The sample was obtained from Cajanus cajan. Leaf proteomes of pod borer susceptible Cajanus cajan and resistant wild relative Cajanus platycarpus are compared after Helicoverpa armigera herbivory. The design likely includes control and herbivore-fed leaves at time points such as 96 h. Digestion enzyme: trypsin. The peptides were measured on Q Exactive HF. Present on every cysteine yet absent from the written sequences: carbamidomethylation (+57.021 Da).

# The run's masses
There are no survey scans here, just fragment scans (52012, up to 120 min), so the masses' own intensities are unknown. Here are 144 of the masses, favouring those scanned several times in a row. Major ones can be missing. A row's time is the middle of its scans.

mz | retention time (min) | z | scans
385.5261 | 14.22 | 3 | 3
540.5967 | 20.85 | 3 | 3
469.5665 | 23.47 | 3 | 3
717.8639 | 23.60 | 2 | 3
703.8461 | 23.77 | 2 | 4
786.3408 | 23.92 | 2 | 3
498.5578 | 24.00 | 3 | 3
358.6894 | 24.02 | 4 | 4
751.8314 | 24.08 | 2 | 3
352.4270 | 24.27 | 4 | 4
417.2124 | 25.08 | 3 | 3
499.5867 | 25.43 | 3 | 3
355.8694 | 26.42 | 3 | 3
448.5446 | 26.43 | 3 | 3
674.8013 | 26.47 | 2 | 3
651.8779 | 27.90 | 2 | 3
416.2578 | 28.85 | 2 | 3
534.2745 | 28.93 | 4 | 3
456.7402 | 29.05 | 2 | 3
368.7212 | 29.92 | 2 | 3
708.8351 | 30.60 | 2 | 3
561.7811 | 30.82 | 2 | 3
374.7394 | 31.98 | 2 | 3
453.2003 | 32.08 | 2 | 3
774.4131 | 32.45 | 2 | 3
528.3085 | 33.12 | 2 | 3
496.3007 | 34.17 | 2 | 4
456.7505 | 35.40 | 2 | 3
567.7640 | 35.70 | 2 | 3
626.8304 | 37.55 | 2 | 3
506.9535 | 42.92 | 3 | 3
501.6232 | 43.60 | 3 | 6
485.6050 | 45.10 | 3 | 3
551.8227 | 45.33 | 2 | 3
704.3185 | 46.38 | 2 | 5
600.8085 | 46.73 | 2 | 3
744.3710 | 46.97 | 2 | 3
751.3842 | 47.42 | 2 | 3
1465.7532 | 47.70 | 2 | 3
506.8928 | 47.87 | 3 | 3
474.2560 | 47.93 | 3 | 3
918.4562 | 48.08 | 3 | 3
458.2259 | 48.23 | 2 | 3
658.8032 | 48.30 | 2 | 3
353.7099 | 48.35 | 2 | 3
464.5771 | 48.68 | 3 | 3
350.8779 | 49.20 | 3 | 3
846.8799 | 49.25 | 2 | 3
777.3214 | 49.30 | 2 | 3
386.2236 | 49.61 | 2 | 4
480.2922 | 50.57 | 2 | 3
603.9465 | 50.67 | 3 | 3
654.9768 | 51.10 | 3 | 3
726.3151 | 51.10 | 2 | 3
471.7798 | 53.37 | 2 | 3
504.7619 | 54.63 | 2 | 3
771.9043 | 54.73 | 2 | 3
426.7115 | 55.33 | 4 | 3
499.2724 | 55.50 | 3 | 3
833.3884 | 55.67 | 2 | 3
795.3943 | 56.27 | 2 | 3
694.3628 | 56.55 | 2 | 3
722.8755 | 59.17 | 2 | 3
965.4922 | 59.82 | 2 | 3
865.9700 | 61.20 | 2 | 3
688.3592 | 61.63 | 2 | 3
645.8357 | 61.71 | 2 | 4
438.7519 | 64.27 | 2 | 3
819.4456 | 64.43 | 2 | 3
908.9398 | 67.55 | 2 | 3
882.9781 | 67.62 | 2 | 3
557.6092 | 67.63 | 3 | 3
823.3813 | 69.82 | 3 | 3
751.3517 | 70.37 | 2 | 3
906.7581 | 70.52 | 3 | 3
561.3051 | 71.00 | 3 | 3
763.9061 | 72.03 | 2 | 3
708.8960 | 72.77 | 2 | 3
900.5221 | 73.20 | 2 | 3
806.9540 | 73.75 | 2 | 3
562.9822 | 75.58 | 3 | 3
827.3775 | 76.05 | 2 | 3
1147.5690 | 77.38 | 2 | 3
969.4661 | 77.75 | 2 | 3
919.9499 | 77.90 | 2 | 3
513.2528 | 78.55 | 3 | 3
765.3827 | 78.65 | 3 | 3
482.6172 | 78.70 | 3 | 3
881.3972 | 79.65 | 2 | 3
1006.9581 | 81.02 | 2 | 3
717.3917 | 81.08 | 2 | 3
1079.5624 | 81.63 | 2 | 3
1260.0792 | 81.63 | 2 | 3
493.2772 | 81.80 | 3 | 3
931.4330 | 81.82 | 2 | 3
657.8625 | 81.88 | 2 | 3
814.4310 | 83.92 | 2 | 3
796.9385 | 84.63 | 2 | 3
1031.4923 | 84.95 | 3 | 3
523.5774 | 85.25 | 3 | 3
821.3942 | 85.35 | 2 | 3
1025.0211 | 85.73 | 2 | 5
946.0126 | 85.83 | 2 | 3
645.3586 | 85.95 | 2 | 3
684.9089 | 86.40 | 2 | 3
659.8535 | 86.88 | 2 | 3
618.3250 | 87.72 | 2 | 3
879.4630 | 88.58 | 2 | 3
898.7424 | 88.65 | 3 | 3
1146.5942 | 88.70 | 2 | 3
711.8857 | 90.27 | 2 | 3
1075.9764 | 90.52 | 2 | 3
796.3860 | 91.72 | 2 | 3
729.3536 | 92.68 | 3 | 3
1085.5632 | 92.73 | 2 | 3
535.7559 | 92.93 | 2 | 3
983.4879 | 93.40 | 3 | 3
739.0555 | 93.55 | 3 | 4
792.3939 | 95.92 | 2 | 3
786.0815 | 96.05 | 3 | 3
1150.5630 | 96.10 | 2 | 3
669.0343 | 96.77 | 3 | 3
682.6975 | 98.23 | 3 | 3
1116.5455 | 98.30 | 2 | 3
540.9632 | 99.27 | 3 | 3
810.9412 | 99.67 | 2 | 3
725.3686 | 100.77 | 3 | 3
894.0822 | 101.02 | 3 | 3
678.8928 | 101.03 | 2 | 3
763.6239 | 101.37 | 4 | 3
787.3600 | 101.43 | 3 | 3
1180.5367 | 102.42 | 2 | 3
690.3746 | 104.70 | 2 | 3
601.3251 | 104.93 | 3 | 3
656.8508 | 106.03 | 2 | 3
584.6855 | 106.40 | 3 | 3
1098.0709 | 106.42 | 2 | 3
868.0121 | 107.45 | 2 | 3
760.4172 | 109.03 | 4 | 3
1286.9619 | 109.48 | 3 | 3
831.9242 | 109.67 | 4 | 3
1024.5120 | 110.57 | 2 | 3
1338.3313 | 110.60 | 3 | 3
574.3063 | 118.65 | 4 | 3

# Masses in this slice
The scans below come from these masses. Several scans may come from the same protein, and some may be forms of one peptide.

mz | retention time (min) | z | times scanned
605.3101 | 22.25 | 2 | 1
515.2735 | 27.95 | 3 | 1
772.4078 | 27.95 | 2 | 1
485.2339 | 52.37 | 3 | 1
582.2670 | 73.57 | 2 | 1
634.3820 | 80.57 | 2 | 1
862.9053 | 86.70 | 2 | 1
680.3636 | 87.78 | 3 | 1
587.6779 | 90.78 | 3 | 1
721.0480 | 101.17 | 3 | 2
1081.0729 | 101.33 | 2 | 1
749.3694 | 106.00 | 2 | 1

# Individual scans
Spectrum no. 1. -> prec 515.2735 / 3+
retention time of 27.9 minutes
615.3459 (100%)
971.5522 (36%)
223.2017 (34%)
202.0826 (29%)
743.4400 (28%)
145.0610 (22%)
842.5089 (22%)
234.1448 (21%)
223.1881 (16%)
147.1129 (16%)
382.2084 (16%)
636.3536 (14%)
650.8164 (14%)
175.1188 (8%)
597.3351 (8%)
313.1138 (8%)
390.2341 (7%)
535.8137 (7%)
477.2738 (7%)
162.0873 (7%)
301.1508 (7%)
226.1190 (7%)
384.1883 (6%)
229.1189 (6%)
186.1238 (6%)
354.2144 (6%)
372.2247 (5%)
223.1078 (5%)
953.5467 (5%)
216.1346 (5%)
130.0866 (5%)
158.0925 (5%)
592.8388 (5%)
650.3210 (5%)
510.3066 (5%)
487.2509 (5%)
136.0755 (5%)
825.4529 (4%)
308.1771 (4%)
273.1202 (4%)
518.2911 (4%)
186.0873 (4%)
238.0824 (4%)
ID: SGQSNVEVKPQGVSK
Posterior probability: 99%
Assignments: 147.1129 (y1+); 234.1448 (y2+); 390.2341 (y4+); 518.2911 (y5+); 615.3459 (y6+); 308.1771 (y6++); 743.4400 (y7+); 372.2247 (y7++); 842.5089 (y8+); 971.5522 (y9+); 535.8137 (y10++); 592.8388 (y11++); 636.3536 (y12++); 145.0610 (b2+); 273.1202 (b3+); 130.0866 (y1-NH3+); 216.1346 (y2-H2O+); 597.3351 (y6-H2O+); 953.5467 (y9-H2O+); 477.2738 (y9-H2O++); 158.0925 (int GQ-CO); 186.0873 (int GQ); 202.0826 (int SN); 226.1190 (int PQ); 229.1189 (int VE); 301.1508 (int SNV); 354.2144 (int KPQ); 382.2084 (int PQGV)

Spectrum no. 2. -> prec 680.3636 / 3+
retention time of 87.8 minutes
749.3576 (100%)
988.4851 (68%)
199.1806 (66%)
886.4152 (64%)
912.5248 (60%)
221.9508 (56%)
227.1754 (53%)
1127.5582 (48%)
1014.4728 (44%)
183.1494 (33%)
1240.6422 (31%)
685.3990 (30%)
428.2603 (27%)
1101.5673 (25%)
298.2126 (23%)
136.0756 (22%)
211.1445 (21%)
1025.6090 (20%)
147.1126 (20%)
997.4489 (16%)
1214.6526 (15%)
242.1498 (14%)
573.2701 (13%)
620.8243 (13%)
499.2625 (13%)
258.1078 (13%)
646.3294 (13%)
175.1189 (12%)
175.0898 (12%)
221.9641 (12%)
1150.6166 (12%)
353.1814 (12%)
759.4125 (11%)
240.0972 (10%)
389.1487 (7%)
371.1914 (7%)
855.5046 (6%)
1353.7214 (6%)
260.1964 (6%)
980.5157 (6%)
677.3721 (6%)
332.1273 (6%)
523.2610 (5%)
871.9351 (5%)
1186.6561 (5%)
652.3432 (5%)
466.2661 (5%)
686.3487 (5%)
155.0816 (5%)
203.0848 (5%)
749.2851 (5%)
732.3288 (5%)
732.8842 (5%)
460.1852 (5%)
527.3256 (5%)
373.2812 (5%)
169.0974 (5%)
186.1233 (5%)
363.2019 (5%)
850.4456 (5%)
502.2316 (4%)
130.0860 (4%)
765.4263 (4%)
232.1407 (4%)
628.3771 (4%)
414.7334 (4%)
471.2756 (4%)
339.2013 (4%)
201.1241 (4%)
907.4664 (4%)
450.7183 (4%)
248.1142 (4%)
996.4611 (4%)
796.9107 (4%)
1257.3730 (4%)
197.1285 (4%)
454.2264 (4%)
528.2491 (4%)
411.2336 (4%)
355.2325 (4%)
ID: LLAMEQLLIQHPEYQGR
Posterior probability: 99%
Assignments: 175.1189 (y1+); 232.1407 (y2+); 523.2610 (y4+); 749.3576 (y6+); 886.4152 (y7+); 1014.4728 (y8+); 1127.5582 (y9+); 1240.6422 (y10+); 620.8243 (y10++); 1353.7214 (y11+); 677.3721 (y11++); 227.1754 (b2+); 298.2126 (b3+); 686.3487 (b6+); 912.5248 (b8+); 1025.6090 (b9+); 732.3288 (y6-NH3+); 996.4611 (y8-H2O+); 997.4489 (y8-NH3+); 732.8842 (y12-NH3++); 796.9107 (y13-H2O++); 199.1806 (a2+); 175.0898 (int AM-CO); 203.0848 (int AM); 240.0972 (int EQ-H2O); 242.1498 (int QL); 258.1078 (int EQ); 332.1273 (int AME); 353.1814 (int EQL-H2O); 355.2325 (int QLL); 371.1914 (int EQL); 389.1487 (int MEQ); 460.1852 (int AMEQ); 502.2316 (int MEQL); 136.0756 (imm(Y))

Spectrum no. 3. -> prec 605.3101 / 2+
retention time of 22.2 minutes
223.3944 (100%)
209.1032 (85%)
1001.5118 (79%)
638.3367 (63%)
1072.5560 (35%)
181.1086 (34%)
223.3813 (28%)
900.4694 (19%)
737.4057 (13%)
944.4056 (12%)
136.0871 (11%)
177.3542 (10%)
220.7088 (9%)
ID: HATYVPHTAGR
Posterior probability: 99%
Assignments: 638.3367 (y6+); 737.4057 (y7+); 900.4694 (y8+); 1001.5118 (y9+); 1072.5560 (y10+); 209.1032 (b2+); 181.1086 (a2+)

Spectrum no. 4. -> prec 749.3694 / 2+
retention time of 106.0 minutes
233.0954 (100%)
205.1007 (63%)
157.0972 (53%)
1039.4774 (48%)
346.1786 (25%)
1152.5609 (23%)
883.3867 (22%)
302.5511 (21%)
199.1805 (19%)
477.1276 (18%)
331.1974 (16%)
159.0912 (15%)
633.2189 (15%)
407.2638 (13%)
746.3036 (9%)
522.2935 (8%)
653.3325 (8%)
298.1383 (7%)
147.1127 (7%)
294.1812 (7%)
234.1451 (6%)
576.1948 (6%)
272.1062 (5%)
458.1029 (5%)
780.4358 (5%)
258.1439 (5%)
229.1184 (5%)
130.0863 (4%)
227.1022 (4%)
ID: TMLLGVDDMDIFK
Posterior probability: 99%
Assignments: 147.1127 (y1+); 294.1812 (y2+); 407.2638 (y3+); 522.2935 (y4+); 653.3325 (y5+); 883.3867 (y7+); 1039.4774 (y9+); 1152.5609 (y10+); 233.0954 (b2+); 346.1786 (b3+); 130.0863 (y1-NH3+); 205.1007 (a2+); 157.0972 (int GV); 229.1184 (int DI); 477.1276 (int DDMD)

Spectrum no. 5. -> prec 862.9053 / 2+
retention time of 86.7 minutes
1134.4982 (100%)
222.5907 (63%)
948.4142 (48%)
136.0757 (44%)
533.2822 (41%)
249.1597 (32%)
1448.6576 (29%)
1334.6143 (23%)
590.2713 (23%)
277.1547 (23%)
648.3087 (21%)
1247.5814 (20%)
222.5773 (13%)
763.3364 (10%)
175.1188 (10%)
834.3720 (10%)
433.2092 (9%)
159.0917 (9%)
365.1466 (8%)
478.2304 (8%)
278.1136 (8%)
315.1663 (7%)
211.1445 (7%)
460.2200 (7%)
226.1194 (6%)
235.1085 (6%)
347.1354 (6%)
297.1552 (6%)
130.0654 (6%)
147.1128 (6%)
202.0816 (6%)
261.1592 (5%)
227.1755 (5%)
ID: IYNSLWNADDWATR
Posterior probability: 99%
Assignments: 175.1188 (y1+); 533.2822 (y4+); 648.3087 (y5+); 763.3364 (y6+); 834.3720 (y7+); 948.4142 (y8+); 1134.4982 (y9+); 1247.5814 (y10+); 1334.6143 (y11+); 1448.6576 (y12+); 277.1547 (b2+); 478.2304 (b4+); 460.2200 (b4-H2O+); 249.1597 (a2+); 202.0816 (int NS); 278.1136 (int YN); 297.1552 (int NSL-H2O); 315.1663 (int NSL); 347.1354 (int YNS-H2O); 365.1466 (int YNS); 136.0757 (imm(Y)); 159.0917 (imm(W))

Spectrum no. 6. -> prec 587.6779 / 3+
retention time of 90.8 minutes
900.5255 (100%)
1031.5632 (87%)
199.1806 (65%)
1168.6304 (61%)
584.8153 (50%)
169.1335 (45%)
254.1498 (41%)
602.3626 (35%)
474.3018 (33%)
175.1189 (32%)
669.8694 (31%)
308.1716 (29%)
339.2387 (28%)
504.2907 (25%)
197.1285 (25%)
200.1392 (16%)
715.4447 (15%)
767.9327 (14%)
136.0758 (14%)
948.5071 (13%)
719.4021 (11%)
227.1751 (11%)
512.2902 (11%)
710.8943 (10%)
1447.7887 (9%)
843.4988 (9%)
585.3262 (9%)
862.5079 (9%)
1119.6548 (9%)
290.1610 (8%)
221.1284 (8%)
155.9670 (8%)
ID: ILPVGIHMGQLQSVLR
Posterior probability: 99%
Assignments: 175.1189 (y1+); 474.3018 (y4+); 602.3626 (y5+); 715.4447 (y6+); 843.4988 (y7+); 900.5255 (y8+); 1031.5632 (y9+); 1168.6304 (y10+); 584.8153 (y10++); 669.8694 (y12++); 719.4021 (y13++); 767.9327 (y14++); 512.2902 (y14+++); 227.1751 (b2+); 710.8943 (y13-NH3++); 199.1806 (a2+); 169.1335 (int PV-CO); 197.1285 (int PV); 254.1498 (int PVG); 308.1716 (int GIH); 504.2907 (int PVGIH)

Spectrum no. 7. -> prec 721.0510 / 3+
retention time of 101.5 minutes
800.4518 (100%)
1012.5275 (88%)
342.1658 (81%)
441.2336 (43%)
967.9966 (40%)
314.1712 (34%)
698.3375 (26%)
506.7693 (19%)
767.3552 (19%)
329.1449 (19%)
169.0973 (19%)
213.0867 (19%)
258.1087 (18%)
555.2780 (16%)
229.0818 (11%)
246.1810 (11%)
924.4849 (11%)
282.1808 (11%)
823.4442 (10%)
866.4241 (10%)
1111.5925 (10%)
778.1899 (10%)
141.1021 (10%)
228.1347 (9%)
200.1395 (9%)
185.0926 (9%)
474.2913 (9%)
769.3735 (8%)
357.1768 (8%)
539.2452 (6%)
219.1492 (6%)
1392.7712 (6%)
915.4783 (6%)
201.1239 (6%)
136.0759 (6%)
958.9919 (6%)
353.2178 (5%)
ID: [+42.0106]-ADIVQEAPAIVPDPTQIDVK
Posterior probability: 99%
Assignments: 246.1810 (y2+); 474.2913 (y4+); 800.4518 (y7+); 915.4783 (y8+); 1012.5275 (y9+); 506.7693 (y9++); 1111.5925 (y10+); 1392.7712 (y13+); 229.0818 (b2+); 342.1658 (b3+); 441.2336 (b4+); 698.3375 (b6+); 769.3735 (b7+); 866.4241 (b8+); 314.1712 (a3+); 141.1021 (int AP-CO); 169.0973 (int AP); 185.0926 (int PD-CO); 200.1395 (int VQ-CO); 213.0867 (int PD); 228.1347 (int VQ); 258.1087 (int QE); 282.1808 (int PAI); 329.1449 (int QEA); 353.2178 (int APAI); 357.1768 (int VQE); 539.2452 (int PDPTQ); 555.2780 (int PTQID)

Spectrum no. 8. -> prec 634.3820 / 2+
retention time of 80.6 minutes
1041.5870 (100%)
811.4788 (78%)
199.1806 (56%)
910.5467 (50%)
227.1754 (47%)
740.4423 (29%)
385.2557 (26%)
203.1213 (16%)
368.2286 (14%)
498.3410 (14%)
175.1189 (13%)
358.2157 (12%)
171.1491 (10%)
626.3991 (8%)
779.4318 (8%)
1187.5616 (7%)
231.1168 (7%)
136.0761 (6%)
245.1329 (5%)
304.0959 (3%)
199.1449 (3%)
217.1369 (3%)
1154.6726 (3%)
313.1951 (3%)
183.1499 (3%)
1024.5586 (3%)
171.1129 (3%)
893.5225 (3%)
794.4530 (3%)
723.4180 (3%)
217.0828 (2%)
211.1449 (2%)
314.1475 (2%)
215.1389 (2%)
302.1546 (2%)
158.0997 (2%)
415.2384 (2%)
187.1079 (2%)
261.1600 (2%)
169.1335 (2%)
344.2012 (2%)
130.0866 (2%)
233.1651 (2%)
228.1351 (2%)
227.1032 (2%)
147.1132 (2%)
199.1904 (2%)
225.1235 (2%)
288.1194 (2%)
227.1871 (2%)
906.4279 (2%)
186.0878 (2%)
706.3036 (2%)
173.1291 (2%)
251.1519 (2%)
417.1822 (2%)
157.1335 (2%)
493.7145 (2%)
ID: IIMVANQLPLR
Posterior probability: 99%
Assignments: 175.1189 (y1+); 385.2557 (y3+); 498.3410 (y4+); 626.3991 (y5+); 740.4423 (y6+); 811.4788 (y7+); 910.5467 (y8+); 1041.5870 (y9+); 1154.6726 (y10+); 227.1754 (b2+); 358.2157 (b3+); 368.2286 (y3-NH3+); 723.4180 (y6-NH3+); 794.4530 (y7-NH3+); 893.5225 (y8-NH3+); 1024.5586 (y9-NH3+); 199.1806 (a2+); 171.1129 (int VA); 183.1499 (int LP-CO); 186.0878 (int AN); 203.1213 (int MV-CO); 211.1449 (int LP); 217.1369 (int IM-CO); 231.1168 (int MV); 245.1329 (int IM); 302.1546 (int MVA); 314.1475 (int ANQ); 344.2012 (int IMV); 415.2384 (int IMVA)

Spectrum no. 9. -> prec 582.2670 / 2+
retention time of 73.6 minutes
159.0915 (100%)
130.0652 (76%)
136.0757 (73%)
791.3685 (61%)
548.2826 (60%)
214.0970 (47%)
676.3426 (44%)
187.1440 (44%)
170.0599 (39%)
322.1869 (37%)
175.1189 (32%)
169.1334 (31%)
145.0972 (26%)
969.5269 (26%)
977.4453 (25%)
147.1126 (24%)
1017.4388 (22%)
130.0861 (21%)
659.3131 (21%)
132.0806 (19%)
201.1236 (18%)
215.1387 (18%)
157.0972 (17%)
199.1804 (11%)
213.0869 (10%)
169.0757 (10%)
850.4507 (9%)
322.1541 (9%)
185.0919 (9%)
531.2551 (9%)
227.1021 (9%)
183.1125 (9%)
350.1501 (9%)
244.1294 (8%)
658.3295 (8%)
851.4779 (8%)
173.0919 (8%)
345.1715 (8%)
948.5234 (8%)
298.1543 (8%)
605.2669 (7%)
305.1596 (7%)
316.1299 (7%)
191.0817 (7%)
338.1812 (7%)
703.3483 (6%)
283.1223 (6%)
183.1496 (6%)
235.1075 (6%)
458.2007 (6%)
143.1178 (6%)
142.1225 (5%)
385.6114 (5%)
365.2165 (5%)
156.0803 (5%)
ID: WWDQPEFR
Posterior probability: 99%
Assignments: 175.1189 (y1+); 322.1869 (y2+); 548.2826 (y4+); 676.3426 (y5+); 791.3685 (y6+); 977.4453 (y7+); 305.1596 (y2-NH3+); 531.2551 (y4-NH3+); 658.3295 (y5-H2O+); 659.3131 (y5-NH3+); 345.1715 (a2+); 159.0915 (imm(W))

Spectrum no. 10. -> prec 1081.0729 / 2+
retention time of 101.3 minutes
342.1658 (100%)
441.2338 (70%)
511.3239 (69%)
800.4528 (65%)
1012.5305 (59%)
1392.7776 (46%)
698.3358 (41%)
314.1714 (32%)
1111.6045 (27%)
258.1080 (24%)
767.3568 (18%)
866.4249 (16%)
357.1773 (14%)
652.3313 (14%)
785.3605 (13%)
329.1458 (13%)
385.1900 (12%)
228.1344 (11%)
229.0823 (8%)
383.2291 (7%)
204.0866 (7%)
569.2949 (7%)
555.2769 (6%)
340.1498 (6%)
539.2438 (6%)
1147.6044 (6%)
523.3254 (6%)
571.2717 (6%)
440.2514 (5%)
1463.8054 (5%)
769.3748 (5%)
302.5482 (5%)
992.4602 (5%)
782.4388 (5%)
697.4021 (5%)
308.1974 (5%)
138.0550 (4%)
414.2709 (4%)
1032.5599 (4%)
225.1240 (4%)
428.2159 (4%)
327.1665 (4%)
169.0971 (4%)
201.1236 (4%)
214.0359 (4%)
Same neutral mass as scan 7, in a different charge state and at about the same time. The peaks in common include scan 7's b4+, b6+, b7+, b8+, y7+, y9+, y10+ and y13+.
ID: [+42.0106]-ADIVQEAPAIVPDPTQIDVK
Posterior probability: 99%
Assignments: 800.4528 (y7+); 1012.5305 (y9+); 1111.6045 (y10+); 1392.7776 (y13+); 1463.8054 (y14+); 229.0823 (b2+); 342.1658 (b3+); 441.2338 (b4+); 569.2949 (b5+); 698.3358 (b6+); 769.3748 (b7+); 866.4249 (b8+); 782.4388 (y7-H2O+); 314.1714 (a3+); 169.0971 (int AP); 228.1344 (int VQ); 258.1080 (int QE); 327.1665 (int PTQ); 329.1458 (int QEA); 357.1773 (int VQE); 428.2159 (int VQEA); 440.2514 (int PTQI); 539.2438 (int PDPTQ); 555.2769 (int PTQID); 652.3313 (int PDPTQI)

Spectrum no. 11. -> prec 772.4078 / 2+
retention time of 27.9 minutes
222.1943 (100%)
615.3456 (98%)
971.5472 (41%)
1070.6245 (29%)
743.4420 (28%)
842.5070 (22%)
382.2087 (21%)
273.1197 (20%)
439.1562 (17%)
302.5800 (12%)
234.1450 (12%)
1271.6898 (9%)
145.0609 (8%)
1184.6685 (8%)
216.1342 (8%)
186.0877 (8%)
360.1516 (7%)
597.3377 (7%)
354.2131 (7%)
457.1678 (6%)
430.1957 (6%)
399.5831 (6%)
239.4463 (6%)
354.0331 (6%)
Same neutral mass as scan 1, in a different charge state and at about the same time. Shared peaks include scan 1's b2+, b3+, y2+, y6+, y7+, y8+ and y9+.
ID: SGQSNVEVKPQGVSK
Posterior probability: 99%
Assignments: 234.1450 (y2+); 615.3456 (y6+); 743.4420 (y7+); 842.5070 (y8+); 971.5472 (y9+); 1070.6245 (y10+); 1184.6685 (y11+); 1271.6898 (y12+); 145.0609 (b2+); 273.1197 (b3+); 360.1516 (b4+); 216.1342 (y2-H2O+); 597.3377 (y6-H2O+); 457.1678 (b5-NH3+); 186.0877 (int GQ); 354.2131 (int KPQ); 382.2087 (int PQGV); 430.1957 (int SNVE)

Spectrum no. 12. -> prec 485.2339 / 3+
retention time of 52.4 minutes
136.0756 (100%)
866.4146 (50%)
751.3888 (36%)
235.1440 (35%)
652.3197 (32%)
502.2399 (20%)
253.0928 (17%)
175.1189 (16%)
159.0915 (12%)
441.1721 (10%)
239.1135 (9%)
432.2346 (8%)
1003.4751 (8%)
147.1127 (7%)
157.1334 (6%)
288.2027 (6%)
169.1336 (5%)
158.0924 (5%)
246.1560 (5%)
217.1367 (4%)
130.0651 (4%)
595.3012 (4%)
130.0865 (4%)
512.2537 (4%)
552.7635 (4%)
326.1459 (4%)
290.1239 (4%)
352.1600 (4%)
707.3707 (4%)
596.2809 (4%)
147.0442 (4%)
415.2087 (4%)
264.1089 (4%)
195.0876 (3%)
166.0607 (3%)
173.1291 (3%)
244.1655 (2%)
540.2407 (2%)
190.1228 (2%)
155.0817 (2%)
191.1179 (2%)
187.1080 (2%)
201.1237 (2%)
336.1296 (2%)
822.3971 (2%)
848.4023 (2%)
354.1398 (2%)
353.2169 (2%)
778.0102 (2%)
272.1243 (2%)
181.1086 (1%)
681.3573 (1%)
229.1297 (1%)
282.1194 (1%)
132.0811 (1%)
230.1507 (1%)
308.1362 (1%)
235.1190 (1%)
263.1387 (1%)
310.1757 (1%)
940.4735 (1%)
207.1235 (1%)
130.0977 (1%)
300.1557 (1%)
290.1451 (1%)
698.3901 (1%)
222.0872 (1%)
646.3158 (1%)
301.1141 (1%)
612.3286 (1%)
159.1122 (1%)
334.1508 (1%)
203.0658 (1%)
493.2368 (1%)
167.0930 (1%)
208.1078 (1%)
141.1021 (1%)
ID: YVSTHDVGYWAR
Posterior probability: 99%
Assignments: 175.1189 (y1+); 246.1560 (y2+); 432.2346 (y3+); 595.3012 (y4+); 652.3197 (y5+); 751.3888 (y6+); 866.4146 (y7+); 1003.4751 (y8+); 502.2399 (y8++); 552.7635 (y9++); 596.2809 (y10++); 263.1387 (b2+); 352.1600 (b6++); 158.0924 (y1-NH3+); 229.1297 (y2-NH3+); 415.2087 (y3-NH3+); 208.1078 (y3-NH3++); 848.4023 (y7-H2O+); 493.2368 (y8-H2O++); 235.1440 (a2+); 159.1122 (int VS-CO); 187.1080 (int VS); 239.1135 (int TH); 253.0928 (int HD); 272.1243 (int DVG); 308.1362 (int STH-H2O); 326.1459 (int STH); 336.1296 (int THD-H2O); 354.1398 (int THD); 441.1721 (int STHD); 136.0756 (imm(Y)); 159.0915 (imm(W))

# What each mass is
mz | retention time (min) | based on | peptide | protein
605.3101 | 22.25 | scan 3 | HATYVPHTAGR | 40S ribosomal protein S5 (A0A151U3W5)
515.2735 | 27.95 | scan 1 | SGQSNVEVKPQGVSK | Alpha,alpha-trehalose-phosphate synthase [UDP-forming] 6 (A0A151S5E4)
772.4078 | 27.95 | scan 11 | SGQSNVEVKPQGVSK | Alpha,alpha-trehalose-phosphate synthase [UDP-forming] 6 (A0A151S5E4)
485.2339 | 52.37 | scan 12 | YVSTHDVGYWAR | Alpha,alpha-trehalose-phosphate synthase [UDP-forming] 6 (A0A151S5E4)
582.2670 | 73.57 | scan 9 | WWDQPEFR | Xyloglucan endotransglucosylase/hydrolase (A0A151QS05)
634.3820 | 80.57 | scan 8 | IIMVANQLPLR | Alpha,alpha-trehalose-phosphate synthase [UDP-forming] 6 (A0A151S5E4)
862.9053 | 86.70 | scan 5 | IYNSLWNADDWATR | Xyloglucan endotransglucosylase/hydrolase (A0A151QS05)
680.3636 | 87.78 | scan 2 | LLAMEQLLIQHPEYQGR | Alpha,alpha-trehalose-phosphate synthase [UDP-forming] 6 (A0A151S5E4)
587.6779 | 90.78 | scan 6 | ILPVGIHMGQLQSVLR | Alpha,alpha-trehalose-phosphate synthase [UDP-forming] 6 (A0A151S5E4)
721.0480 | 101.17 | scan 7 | [+42.0106]-ADIVQEAPAIVPDPTQIDVK | 40S ribosomal protein S5 (A0A151U3W5)
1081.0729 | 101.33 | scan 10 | [+42.0106]-ADIVQEAPAIVPDPTQIDVK | 40S ribosomal protein S5 (A0A151U3W5)
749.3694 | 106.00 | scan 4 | TMLLGVDDMDIFK | Alpha,alpha-trehalose-phosphate synthase [UDP-forming] 6 (A0A151S5E4)

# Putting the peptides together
- Scans 1, 2, 4, 6, 8, 11 and 12: 6 peptides of Alpha,alpha-trehalose-phosphate synthase [UDP-forming] 6 (KK1_028237, A0A151S5E4). These scans cover residues 62-72, 229-244, 265-277, 283-299, 457-468 and 674-688 of its 781 residues.
- Scans 3, 7 and 10: 2 peptides of 40S ribosomal protein S5 (KK1_006653, A0A151U3W5). These scans cover residues 2-21 and 49-59 of its 208 residues.
- Scans 5 and 9: 2 peptides of Xyloglucan endotransglucosylase/hydrolase (KK1_046099, A0A151QS05). These scans cover residues 189-202 and 243-250 of its 292 residues.